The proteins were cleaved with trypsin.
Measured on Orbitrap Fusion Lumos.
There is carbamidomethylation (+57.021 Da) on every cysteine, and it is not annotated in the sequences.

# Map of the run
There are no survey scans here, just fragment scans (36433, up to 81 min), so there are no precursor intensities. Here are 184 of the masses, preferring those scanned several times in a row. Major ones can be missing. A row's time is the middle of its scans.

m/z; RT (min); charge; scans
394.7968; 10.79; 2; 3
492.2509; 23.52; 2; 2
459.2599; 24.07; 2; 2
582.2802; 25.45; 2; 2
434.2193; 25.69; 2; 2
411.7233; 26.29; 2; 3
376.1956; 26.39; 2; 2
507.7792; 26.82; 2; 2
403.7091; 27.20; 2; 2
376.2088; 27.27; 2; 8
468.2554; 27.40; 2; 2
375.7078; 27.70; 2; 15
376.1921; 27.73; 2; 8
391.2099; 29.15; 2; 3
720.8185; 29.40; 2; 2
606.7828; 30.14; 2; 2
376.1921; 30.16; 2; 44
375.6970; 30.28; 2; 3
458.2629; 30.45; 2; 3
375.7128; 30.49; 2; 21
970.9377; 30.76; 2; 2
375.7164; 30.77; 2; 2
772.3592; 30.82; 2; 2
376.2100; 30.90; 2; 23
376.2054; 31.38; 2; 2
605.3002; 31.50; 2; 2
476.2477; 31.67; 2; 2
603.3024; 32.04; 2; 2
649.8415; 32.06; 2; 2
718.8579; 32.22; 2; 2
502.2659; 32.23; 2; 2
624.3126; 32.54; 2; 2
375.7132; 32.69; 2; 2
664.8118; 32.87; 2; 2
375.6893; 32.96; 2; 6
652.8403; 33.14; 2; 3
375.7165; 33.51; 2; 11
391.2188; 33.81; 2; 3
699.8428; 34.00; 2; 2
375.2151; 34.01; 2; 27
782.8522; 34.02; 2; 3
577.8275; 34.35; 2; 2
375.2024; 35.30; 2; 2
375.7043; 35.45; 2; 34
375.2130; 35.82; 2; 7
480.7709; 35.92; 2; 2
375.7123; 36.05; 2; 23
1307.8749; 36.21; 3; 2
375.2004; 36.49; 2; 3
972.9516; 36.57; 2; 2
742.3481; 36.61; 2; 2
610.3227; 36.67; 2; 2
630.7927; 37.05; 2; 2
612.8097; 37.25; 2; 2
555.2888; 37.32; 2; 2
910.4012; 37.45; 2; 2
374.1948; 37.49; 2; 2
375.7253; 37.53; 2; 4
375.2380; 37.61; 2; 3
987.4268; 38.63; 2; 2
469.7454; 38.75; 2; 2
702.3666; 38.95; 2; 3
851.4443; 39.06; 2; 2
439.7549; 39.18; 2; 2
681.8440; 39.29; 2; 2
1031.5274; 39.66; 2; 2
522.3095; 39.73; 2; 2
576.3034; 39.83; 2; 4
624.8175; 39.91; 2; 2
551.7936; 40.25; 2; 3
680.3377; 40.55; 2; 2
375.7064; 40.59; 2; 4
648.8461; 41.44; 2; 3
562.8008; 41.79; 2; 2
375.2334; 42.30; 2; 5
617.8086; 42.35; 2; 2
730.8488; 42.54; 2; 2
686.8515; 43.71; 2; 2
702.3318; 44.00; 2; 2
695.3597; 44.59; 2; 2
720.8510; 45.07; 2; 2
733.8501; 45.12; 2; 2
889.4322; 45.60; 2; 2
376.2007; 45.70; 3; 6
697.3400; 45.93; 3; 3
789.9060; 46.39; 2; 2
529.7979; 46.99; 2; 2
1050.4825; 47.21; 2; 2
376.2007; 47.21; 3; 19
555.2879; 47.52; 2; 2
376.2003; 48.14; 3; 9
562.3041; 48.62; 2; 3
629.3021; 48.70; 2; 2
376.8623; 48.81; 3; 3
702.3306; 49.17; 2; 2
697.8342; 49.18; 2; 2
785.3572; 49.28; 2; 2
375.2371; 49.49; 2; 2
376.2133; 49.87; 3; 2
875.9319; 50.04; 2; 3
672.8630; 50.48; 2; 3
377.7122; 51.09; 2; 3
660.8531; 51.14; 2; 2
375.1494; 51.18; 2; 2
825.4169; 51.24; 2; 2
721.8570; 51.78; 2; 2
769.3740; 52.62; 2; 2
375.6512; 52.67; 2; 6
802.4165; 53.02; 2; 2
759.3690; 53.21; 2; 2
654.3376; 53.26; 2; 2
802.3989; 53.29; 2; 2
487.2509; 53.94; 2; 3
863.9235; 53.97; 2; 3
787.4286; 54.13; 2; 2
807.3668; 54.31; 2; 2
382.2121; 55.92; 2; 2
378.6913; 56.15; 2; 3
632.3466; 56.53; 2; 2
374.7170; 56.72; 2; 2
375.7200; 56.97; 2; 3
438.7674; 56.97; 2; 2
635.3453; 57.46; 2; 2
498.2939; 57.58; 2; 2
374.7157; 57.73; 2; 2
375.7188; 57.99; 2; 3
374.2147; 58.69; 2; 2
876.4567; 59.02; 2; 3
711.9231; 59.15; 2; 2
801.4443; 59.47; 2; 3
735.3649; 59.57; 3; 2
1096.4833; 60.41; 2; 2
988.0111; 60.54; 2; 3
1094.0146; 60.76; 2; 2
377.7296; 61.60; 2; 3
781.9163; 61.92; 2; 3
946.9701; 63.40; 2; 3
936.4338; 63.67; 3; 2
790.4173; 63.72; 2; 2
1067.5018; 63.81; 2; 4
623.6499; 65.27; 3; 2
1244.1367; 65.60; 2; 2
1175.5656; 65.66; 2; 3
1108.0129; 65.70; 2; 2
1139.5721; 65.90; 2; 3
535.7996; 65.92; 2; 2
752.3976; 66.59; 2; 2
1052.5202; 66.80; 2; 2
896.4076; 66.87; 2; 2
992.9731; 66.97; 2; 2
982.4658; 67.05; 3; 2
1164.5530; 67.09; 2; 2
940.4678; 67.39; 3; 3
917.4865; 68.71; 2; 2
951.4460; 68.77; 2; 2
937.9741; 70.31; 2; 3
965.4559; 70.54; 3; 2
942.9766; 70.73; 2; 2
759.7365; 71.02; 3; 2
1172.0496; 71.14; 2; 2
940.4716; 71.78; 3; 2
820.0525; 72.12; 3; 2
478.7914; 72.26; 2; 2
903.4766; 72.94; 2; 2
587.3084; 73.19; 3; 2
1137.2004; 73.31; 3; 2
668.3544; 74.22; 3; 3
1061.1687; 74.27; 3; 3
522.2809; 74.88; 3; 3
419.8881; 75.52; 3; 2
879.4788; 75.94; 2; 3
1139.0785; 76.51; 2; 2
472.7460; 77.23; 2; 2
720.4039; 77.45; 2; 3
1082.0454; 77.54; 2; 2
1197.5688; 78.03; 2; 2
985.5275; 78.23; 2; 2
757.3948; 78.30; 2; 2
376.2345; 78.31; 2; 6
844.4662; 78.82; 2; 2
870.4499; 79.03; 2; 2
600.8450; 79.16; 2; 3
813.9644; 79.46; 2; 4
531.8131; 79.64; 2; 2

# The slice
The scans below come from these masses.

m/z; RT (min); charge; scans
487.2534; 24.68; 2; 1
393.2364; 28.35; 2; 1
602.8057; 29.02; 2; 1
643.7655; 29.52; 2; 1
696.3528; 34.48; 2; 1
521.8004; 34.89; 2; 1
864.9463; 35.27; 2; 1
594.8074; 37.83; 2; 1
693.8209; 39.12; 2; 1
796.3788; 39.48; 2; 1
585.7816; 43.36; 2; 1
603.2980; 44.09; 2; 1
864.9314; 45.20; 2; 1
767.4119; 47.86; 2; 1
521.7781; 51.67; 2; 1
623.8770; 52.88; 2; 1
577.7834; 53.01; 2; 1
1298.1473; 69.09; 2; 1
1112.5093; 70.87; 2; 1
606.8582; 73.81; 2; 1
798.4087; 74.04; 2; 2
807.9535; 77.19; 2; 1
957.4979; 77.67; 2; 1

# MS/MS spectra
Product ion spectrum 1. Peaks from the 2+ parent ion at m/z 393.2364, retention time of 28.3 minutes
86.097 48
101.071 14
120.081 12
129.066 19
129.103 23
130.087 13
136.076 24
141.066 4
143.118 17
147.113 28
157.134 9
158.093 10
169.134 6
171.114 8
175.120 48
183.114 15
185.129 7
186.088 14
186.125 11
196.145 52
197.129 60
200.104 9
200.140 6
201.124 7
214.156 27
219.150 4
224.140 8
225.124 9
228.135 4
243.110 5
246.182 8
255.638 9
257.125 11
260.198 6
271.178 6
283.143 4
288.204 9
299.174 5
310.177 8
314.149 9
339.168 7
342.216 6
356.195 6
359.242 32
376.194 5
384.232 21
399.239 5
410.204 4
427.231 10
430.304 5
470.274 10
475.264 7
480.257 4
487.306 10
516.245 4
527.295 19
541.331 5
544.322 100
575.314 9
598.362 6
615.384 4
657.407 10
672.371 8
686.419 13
Rank 1: QIGQALR, highly likely
Ion assignments: 175.12 y1, 288.20 y2, 359.24 y3, 487.31 y4, 544.32 y5, 657.41 y6, 299.17 b3, 427.23 b4, 158.09 y1-NH3, 342.22 y3-NH3, 470.27 y4-NH3, 527.30 y5-NH3, 224.14 b2-H2O, 225.12 b2-NH3, 410.20 b4-NH3, 480.26 b5-H2O, 101.07 a1, 214.16 a2, 271.18 a3, 399.24 a4, 384.23 precursor-H2O++, 143.12 internal-IG-CO, 157.13 internal-AL-CO, 171.11 internal-IG, 185.13 internal-AL, 186.09 internal-GQ, 200.10 internal-QA, 257.13 internal-GQA, 86.10 imm L/I

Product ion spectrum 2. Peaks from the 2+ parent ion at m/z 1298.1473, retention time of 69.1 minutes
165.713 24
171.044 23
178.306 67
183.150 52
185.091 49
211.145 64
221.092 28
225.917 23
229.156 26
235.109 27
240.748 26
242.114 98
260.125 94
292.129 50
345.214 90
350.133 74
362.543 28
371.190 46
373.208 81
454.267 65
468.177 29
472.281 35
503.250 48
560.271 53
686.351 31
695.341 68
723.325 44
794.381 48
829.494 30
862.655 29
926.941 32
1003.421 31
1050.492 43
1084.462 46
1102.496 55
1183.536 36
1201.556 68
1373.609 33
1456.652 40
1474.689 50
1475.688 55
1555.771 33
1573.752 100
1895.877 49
Rank 1: TTGIVFDSGDGVSHTVPIYEGYALP, highly likely
Ion assignments: 229.16 y2, 260.13 b3, 373.21 b4, 472.28 b5, 1050.49 b11, 1373.61 b14, 1474.69 b15, 1573.75 b16, 211.15 y2-H2O, 794.38 y7-H2O, 185.09 b2-H2O, 242.11 b3-H2O, 454.27 b5-H2O, 1456.65 b15-H2O, 345.21 a4, 292.13 internal-GYA, 350.13 internal-FDS, 503.25 internal-PIYE, 560.27 internal-PIYEG, 1475.69 b15 iso1

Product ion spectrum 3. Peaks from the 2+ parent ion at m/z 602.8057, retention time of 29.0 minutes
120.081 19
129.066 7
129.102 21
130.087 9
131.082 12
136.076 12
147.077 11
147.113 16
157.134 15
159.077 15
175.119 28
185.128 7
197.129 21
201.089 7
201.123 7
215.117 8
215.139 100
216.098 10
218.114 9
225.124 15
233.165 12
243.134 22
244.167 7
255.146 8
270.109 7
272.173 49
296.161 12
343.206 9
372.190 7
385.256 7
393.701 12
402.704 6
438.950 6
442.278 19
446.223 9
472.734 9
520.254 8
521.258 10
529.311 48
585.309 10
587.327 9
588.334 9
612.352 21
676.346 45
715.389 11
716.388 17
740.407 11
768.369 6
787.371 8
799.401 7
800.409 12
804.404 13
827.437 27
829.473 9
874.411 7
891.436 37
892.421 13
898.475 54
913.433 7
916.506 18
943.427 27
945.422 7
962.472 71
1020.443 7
Rank 1: EIASQM[+15.9949]SGLPR, almost certain
Ion assignments: 175.12 y1, 272.17 y2, 385.26 y3, 442.28 y4, 529.31 y5, 676.35 y6, 804.40 y7, 402.70 y7++, 891.44 y8, 446.22 y8++, 962.47 y9, 243.13 b2, 255.15 y2-NH3, 740.41 y7-CH4SO, 787.37 y7-NH3, 393.70 y7-H2O++, 827.44 y8-CH4SO, 874.41 y8-NH3, 898.48 y9-CH4SO, 472.73 y9-H2O++, 225.12 b2-H2O, 296.16 b3-H2O, 215.14 a2, 131.08 internal-AS-CO, 157.13 internal-IA-CO, 159.08 internal-AS, 185.13 internal-IA, 216.10 internal-SQ

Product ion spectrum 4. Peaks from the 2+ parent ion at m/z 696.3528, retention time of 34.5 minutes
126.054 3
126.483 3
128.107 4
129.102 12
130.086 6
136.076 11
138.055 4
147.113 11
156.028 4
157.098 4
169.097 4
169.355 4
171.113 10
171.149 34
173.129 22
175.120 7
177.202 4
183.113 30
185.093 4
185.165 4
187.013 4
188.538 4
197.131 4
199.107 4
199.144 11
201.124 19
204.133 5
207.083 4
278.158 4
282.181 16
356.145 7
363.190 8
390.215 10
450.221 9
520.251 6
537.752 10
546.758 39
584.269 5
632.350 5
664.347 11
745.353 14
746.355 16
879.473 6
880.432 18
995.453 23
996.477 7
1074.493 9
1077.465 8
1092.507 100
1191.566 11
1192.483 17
Rank 1: VTVPDSETLSSEK, almost certain
Ion assignments: 147.11 y1, 363.19 y3, 450.22 y4, 664.35 y6, 880.43 y8, 995.45 y9, 1092.51 y10, 546.76 y10++, 1191.57 y11, 201.12 b2, 129.10 y1-H2O, 130.09 y1-NH3, 1074.49 y10-H2O, 537.75 y10-H2O++, 183.11 b2-H2O, 282.18 b3-H2O, 173.13 a2, 197.13 internal-VP

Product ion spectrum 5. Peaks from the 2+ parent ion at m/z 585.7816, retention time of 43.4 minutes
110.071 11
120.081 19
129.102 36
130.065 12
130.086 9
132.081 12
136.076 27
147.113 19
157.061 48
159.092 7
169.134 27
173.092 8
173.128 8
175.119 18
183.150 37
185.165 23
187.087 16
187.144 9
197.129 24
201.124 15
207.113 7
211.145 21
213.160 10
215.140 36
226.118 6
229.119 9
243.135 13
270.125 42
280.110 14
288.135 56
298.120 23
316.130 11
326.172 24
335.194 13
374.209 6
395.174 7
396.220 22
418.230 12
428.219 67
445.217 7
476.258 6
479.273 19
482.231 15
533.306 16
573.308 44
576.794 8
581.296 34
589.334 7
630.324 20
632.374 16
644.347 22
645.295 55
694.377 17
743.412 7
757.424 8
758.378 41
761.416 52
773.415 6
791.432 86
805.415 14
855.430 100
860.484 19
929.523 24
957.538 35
Rank 1: EWPLYM[+15.9949]STK, almost certain
Ion assignments: 147.11 y1, 335.19 y3, 482.23 y4, 645.30 y5, 758.38 y6, 855.43 y7, 428.22 y7++, 316.13 b2, 129.10 y1-H2O, 130.09 y1-NH3, 418.23 y4-CH4SO, 581.30 y5-CH4SO, 694.38 y6-CH4SO, 791.43 y7-CH4SO, 396.22 y7-CH4SO++, 298.12 b2-H2O, 395.17 b3-H2O, 288.14 a2, 374.21 internal-PLY, 136.08 imm Y, 159.09 imm W

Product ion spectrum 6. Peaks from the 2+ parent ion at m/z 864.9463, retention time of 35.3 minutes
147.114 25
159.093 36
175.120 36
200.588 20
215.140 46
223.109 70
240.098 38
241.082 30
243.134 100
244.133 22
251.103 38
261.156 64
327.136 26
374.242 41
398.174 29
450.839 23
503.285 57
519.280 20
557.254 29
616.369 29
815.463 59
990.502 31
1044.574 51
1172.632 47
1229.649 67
Rank 1: no confident match

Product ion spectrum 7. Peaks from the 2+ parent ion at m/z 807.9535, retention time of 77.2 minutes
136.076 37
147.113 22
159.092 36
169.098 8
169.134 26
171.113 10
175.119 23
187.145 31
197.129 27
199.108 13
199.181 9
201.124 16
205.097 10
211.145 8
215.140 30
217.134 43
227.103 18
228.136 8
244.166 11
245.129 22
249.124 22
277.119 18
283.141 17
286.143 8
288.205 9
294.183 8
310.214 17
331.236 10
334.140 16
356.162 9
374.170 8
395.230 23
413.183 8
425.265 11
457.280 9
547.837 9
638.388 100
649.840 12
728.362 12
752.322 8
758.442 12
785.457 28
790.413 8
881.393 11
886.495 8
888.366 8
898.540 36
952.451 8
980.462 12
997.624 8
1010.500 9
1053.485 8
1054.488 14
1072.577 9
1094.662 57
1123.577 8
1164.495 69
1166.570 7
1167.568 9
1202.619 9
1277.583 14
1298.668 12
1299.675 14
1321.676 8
Rank 1: EFPFPVLFPPVTPK, almost certain
Ion assignments: 147.11 y1, 244.17 y2, 638.39 y6, 785.46 y7, 898.54 y8, 1094.66 y10, 547.84 y10++, 277.12 b2, 374.17 b3, 356.16 b3-H2O, 249.12 a2, 294.18 internal-PPV, 310.21 internal-PVL, 395.23 internal-PPVT, 457.28 internal-FPVL

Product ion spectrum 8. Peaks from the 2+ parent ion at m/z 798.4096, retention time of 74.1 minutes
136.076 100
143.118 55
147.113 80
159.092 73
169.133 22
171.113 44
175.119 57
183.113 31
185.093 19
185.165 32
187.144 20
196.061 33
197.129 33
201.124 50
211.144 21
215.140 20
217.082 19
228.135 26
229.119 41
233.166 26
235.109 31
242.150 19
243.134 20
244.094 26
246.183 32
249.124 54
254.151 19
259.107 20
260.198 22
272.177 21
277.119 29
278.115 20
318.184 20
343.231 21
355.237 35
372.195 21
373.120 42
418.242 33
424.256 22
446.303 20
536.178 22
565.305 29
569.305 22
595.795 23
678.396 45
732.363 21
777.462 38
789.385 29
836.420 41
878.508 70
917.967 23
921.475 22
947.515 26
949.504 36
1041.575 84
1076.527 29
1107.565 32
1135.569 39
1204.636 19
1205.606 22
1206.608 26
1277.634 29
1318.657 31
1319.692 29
Rank 1: EFLAWLYNESPVK, almost certain
Ion assignments: 147.11 y1, 246.18 y2, 343.23 y3, 836.42 y7, 949.50 y8, 1135.57 y9, 1206.61 y10, 1319.69 y11, 277.12 b2, 259.11 b2-H2O, 372.20 b3-H2O, 249.12 a2, 136.08 imm Y, 159.09 imm W

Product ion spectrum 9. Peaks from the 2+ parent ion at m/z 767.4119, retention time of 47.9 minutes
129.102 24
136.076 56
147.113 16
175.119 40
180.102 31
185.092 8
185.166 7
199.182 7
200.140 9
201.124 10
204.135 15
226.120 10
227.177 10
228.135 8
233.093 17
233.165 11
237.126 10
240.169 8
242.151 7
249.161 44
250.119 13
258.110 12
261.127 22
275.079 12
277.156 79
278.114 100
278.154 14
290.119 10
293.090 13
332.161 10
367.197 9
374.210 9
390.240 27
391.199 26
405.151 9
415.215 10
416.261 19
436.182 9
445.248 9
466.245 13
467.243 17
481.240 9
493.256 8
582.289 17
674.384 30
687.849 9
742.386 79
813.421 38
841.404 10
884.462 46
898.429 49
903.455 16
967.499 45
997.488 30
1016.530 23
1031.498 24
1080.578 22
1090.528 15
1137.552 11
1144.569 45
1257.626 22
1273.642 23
Rank 1: IYLIM[+15.9949]AAPNDIQR, almost certain
Ion assignments: 175.12 y1, 416.26 y3, 742.39 y6, 813.42 y7, 884.46 y8, 1031.50 y9, 1144.57 y10, 277.16 b2, 390.24 b3, 967.50 y9-CH4SO, 1080.58 y10-CH4SO, 249.16 a2, 290.12 internal-M[+15.9949]AA, 374.21 internal-LIM[+15.9949], 445.25 internal-LIM[+15.9949]A, 136.08 imm Y

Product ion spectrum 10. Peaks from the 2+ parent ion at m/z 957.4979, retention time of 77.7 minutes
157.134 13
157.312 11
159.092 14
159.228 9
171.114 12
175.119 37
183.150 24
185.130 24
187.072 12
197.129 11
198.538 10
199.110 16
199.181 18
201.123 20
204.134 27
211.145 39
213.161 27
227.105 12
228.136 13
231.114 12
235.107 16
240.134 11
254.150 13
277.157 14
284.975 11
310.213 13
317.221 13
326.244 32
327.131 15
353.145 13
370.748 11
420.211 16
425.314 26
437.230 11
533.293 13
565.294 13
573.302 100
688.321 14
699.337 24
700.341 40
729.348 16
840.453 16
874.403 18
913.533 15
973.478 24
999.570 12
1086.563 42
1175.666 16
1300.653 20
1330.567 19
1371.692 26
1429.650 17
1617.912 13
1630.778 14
Rank 1: IAVGSDADVIVWDPEATR, highly likely
Ion assignments: 175.12 y1, 573.30 y5, 688.32 y6, 874.40 y7, 973.48 y8, 1086.56 y9, 1300.65 y11, 1371.69 y12, 1630.78 y15, 185.13 b2, 729.35 b8, 157.13 a2, 228.14 internal-AVG, 159.09 imm W

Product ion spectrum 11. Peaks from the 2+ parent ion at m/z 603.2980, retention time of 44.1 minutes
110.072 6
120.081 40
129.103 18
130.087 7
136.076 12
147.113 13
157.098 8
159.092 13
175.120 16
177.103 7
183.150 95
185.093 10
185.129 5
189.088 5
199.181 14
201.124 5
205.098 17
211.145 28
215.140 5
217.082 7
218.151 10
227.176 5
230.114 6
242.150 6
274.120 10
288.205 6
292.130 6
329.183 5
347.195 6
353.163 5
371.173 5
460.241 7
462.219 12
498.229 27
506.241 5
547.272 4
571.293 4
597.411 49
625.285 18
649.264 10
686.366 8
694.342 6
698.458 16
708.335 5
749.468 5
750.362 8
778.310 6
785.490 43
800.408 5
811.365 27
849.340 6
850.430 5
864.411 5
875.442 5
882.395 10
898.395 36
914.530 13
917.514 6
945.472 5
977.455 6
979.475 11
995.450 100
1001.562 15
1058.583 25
Rank 1: PLPSWYDEAK, almost certain
Ion assignments: 147.11 y1, 218.15 y2, 347.20 y3, 462.22 y4, 625.29 y5, 811.37 y6, 898.40 y7, 995.45 y8, 498.23 y8++, 211.15 b2, 129.10 y1-H2O, 130.09 y1-NH3, 201.12 y2-NH3, 329.18 y3-H2O, 183.15 a2, 157.10 internal-PS-CO, 185.09 internal-PS, 274.12 internal-SW, 353.16 internal-PSW-H2O, 371.17 internal-PSW, 649.26 internal-PSWYD, 778.31 internal-PSWYDE, 136.08 imm Y, 159.09 imm W

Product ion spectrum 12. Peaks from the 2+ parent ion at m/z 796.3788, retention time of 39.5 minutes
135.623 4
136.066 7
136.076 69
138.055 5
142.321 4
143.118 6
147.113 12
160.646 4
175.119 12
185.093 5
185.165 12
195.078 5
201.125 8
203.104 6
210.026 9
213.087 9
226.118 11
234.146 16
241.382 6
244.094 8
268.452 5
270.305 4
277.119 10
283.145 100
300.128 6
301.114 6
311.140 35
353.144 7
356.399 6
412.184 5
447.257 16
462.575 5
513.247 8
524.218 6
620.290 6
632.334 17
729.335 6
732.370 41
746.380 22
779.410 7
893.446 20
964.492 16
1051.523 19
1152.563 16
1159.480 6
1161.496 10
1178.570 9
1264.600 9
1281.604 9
Rank 1: YFETSAFNGQNVSK, almost certain
Ion assignments: 147.11 y1, 234.15 y2, 447.26 y4, 632.33 y6, 746.38 y7, 893.45 y8, 964.49 y9, 1051.52 y10, 1152.56 y11, 1281.60 y12, 311.14 b2, 1264.60 y12-NH3, 283.15 a2, 412.18 a3, 277.12 internal-FE, 300.13 internal-NGQ, 136.08 imm Y

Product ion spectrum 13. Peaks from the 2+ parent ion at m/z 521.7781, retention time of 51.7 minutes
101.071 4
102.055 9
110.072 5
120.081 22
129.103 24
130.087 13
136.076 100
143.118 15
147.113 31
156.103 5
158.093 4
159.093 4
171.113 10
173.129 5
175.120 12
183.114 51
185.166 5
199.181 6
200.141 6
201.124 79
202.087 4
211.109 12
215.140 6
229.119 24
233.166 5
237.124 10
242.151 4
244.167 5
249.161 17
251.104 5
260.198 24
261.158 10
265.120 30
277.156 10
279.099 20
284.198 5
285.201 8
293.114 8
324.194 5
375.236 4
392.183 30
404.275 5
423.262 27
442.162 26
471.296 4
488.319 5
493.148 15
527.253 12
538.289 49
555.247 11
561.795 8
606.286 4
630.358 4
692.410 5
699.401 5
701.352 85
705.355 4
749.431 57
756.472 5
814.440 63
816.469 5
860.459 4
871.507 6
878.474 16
Rank 1: EVLYDYLK, almost certain
Ion assignments: 147.11 y1, 260.20 y2, 423.26 y3, 538.29 y4, 701.35 y5, 814.44 y6, 229.12 b2, 129.10 y1-H2O, 130.09 y1-NH3, 211.11 b2-H2O, 324.19 b3-H2O, 102.06 a1, 201.12 a2, 249.16 internal-LY-CO, 251.10 internal-YD-CO, 277.16 internal-LY, 279.10 internal-YD, 392.18 internal-LYD, 442.16 internal-YDY, 555.25 internal-LYDY, 136.08 imm Y

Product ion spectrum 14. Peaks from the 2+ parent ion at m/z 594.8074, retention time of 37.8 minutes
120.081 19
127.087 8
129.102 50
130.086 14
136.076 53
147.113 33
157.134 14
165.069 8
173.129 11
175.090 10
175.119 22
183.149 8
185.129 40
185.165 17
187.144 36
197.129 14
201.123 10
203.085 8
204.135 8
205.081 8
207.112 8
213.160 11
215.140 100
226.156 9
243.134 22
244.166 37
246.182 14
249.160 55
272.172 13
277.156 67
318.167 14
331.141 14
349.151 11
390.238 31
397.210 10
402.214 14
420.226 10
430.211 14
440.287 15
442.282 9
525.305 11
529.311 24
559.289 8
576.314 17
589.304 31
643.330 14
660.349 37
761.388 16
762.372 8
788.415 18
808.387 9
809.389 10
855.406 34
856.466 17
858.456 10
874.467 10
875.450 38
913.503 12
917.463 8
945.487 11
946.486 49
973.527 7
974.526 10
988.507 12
Against scan 3, this peptide measures about 16.00 Da lighter. Recurring here: that scan's b2, y1, y2, y4 and y5. Moved by the same mass: that scan's y6 to 660.35, y7 to 788.42, y8 to 875.45, y9 to 946.49.
Rank 1: EIASQMSGLPR, almost certain
Ion assignments: 175.12 y1, 272.17 y2, 442.28 y4, 529.31 y5, 660.35 y6, 788.42 y7, 875.45 y8, 946.49 y9, 243.13 b2, 643.33 y6-NH3, 215.14 a2

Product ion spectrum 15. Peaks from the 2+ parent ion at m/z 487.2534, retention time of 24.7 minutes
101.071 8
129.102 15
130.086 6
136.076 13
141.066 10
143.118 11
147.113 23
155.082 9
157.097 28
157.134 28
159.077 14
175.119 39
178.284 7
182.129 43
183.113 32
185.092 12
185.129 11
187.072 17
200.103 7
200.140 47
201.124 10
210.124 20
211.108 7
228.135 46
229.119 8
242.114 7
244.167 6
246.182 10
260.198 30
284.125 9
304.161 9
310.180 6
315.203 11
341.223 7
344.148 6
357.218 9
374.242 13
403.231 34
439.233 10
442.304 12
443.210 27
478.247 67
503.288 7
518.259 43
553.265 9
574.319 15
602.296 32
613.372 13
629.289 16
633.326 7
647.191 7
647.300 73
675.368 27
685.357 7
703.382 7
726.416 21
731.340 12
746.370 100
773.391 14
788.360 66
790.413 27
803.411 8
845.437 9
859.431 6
Rank 1: not identified

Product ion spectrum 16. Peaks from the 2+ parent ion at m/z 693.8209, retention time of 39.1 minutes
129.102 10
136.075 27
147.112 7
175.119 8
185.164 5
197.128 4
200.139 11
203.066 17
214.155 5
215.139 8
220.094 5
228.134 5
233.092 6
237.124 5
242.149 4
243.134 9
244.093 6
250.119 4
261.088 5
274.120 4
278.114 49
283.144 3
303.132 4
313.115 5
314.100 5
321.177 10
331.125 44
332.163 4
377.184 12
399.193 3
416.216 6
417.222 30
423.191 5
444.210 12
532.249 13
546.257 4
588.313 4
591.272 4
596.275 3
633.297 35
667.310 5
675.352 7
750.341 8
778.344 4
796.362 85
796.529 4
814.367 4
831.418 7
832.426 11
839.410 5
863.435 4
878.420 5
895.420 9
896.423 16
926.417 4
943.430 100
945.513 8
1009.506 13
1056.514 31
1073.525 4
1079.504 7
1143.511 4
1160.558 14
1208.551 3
Rank 1: SN[+0.9840]QLFYTDANGR, almost certain
Ion assignments: 175.12 y1, 417.22 y4, 532.25 y5, 633.30 y6, 796.36 y7, 943.43 y8, 1056.51 y9, 203.07 b2, 331.13 b3, 444.21 b4, 778.34 y7-H2O, 313.12 b3-H2O, 314.10 b3-NH3, 303.13 a3, 416.22 a4, 214.16 internal-QL-CO, 242.15 internal-QL, 244.09 internal-N[+0.9840]Q, 136.08 imm Y

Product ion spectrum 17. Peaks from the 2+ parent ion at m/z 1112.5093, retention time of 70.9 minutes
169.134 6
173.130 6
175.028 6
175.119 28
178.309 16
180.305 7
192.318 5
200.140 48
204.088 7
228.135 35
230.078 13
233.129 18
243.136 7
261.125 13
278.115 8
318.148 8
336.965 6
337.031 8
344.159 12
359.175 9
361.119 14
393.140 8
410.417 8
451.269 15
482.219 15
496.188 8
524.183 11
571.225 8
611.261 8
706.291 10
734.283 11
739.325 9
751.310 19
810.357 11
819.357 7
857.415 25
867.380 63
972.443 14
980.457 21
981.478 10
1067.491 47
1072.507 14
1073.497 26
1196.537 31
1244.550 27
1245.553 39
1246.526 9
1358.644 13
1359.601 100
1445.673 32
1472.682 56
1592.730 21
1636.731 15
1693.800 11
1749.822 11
Rank 1: none found

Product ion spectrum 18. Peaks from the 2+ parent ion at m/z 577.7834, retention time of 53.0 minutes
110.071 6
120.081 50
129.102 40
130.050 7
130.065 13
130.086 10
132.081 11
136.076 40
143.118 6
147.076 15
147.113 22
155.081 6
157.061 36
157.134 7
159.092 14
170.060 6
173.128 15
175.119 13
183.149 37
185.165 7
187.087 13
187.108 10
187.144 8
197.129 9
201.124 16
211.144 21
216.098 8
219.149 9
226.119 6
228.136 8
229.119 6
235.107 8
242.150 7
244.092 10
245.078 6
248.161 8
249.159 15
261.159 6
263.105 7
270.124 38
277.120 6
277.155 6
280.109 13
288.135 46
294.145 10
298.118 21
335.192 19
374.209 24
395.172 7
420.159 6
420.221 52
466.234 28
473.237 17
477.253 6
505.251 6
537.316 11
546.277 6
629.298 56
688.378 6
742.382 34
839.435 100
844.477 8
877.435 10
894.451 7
Relative to scan 5, the neutral mass is about 16.00 Da lighter. The peaks in common include that scan's y1 and y3. Moved by the same mass, divided by the ion's charge: scan 5's y4 to 466.23, y5 to 629.30, y6 to 742.38, y7 to 839.44, y7++ to 420.22.
Rank 1: EWPLYMSTK, almost certain
Ion assignments: 147.11 y1, 248.16 y2, 335.19 y3, 466.23 y4, 629.30 y5, 742.38 y6, 839.44 y7, 420.22 y7++, 129.10 y1-H2O, 130.09 y1-NH3, 298.12 b2-H2O, 395.17 b3-H2O, 288.14 a2, 183.15 internal-PL-CO, 211.14 internal-PL, 249.16 internal-LY-CO, 277.16 internal-LY, 374.21 internal-PLY, 505.25 internal-PLYM, 136.08 imm Y, 159.09 imm W

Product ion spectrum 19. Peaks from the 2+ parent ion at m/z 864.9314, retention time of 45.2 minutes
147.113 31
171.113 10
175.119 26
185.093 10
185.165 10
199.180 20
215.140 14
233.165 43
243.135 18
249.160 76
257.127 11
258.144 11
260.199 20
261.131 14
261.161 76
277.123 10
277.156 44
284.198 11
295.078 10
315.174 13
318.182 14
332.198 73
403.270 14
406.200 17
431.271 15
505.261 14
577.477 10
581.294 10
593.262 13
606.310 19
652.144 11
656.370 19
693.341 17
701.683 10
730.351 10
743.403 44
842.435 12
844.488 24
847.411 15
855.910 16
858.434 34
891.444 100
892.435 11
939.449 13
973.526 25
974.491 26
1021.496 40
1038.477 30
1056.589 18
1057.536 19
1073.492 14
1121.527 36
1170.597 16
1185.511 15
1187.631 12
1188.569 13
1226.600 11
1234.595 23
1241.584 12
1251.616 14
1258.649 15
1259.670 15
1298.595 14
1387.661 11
Rank 1: LFAVLM[+15.9949]M[+15.9949]PSTTTEQK, almost certain
Ion assignments: 147.11 y1, 505.26 y4, 606.31 y5, 891.44 y8, 1038.48 y9, 1185.51 y10, 593.26 y10++, 1298.60 y11, 261.16 b2, 332.20 b3, 431.27 b4, 258.14 y2-NH3, 1234.60 y11-CH4SO, 233.17 a2, 403.27 a4, 284.20 internal-AVL, 318.18 internal-FAV

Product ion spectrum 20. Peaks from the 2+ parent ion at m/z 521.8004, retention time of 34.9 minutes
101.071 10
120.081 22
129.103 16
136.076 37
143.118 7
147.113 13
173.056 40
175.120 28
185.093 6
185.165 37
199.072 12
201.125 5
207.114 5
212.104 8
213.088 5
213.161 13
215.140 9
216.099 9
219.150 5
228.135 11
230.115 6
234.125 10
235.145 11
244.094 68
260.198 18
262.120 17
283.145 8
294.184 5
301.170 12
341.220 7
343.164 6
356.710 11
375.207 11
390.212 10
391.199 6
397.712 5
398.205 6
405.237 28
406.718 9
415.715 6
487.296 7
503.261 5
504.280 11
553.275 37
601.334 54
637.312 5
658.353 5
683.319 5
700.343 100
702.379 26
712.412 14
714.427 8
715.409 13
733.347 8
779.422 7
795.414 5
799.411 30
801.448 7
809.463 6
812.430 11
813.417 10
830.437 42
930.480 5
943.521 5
Rank 1: LVQTPLTDR, highly likely
Ion assignments: 175.12 y1, 391.20 y3, 504.28 y4, 601.33 y5, 301.17 y5++, 702.38 y6, 830.44 y7, 213.16 b2, 341.22 b3, 812.43 y7-H2O, 813.42 y7-NH3, 406.72 y7-H2O++, 185.17 a2, 101.07 imm Q

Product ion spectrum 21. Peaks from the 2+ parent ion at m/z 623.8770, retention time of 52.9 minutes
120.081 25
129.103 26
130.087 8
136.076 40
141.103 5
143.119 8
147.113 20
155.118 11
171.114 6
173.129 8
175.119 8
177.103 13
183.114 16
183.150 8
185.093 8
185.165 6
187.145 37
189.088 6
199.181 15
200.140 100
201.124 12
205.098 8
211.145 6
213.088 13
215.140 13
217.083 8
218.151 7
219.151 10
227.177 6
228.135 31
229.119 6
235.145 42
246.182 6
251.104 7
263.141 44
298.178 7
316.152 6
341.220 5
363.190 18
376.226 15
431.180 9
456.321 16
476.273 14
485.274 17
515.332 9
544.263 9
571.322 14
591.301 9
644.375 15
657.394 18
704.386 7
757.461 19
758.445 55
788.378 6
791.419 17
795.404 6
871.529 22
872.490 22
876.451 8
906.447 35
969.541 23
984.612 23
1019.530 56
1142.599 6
Rank 1: YVLIASGSPLVK, almost certain
Ion assignments: 147.11 y1, 246.18 y2, 456.32 y4, 758.45 y8, 871.53 y9, 984.61 y10, 263.14 b2, 376.23 b3, 129.10 y1-H2O, 130.09 y1-NH3, 235.15 a2, 298.18 internal-SPL, 136.08 imm Y

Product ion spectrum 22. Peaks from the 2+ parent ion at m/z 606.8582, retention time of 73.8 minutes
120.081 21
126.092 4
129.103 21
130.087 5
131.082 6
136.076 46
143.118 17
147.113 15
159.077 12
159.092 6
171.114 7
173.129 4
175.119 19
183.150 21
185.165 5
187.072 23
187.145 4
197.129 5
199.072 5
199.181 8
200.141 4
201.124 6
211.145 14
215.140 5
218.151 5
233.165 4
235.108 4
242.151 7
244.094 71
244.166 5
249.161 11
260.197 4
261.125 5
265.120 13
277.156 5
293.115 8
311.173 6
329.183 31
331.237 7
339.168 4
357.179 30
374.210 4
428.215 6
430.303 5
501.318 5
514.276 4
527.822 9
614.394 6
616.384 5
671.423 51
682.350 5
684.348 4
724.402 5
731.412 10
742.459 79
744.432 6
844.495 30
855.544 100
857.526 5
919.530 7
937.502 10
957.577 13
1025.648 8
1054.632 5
Rank 1: SAPLLDWVLAK, almost certain
Ion assignments: 147.11 y1, 218.15 y2, 331.24 y3, 430.30 y4, 616.38 y5, 731.41 y6, 844.50 y7, 957.58 y8, 1054.63 y9, 527.82 y9++, 159.08 b2, 129.10 y1-H2O, 130.09 y1-NH3, 200.14 y2-H2O, 201.12 y2-NH3, 131.08 a2, 159.09 imm W

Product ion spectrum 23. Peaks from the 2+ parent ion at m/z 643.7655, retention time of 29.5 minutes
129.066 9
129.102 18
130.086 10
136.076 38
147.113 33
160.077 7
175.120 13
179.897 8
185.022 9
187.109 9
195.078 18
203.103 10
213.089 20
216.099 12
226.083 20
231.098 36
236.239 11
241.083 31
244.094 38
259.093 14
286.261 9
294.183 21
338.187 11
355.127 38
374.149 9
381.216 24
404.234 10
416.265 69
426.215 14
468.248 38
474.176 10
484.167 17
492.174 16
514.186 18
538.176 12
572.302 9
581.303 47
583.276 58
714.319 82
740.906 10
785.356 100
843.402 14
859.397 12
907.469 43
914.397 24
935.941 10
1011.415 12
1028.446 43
Rank 1: no reliable match

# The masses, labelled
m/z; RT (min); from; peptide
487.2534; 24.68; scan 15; not assigned
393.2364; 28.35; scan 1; QIGQALR
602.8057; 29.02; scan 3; EIASQM[+15.9949]SGLPR
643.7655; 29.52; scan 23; not assigned
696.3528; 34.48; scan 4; VTVPDSETLSSEK
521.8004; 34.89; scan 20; LVQTPLTDR
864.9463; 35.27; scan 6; not assigned
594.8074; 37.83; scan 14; EIASQMSGLPR
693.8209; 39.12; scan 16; SN[+0.9840]QLFYTDANGR
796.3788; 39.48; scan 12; YFETSAFNGQNVSK
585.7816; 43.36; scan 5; EWPLYM[+15.9949]STK
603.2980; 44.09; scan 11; PLPSWYDEAK
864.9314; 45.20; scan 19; LFAVLM[+15.9949]M[+15.9949]PSTTTEQK
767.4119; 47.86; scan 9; IYLIM[+15.9949]AAPNDIQR
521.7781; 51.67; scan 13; EVLYDYLK
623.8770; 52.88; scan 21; YVLIASGSPLVK
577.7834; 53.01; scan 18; EWPLYMSTK
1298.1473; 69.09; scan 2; TTGIVFDSGDGVSHTVPIYEGYALP
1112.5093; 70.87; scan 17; not assigned
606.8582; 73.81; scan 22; SAPLLDWVLAK
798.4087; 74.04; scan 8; EFLAWLYNESPVK
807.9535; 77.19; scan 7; EFPFPVLFPPVTPK
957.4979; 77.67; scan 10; IAVGSDADVIVWDPEATR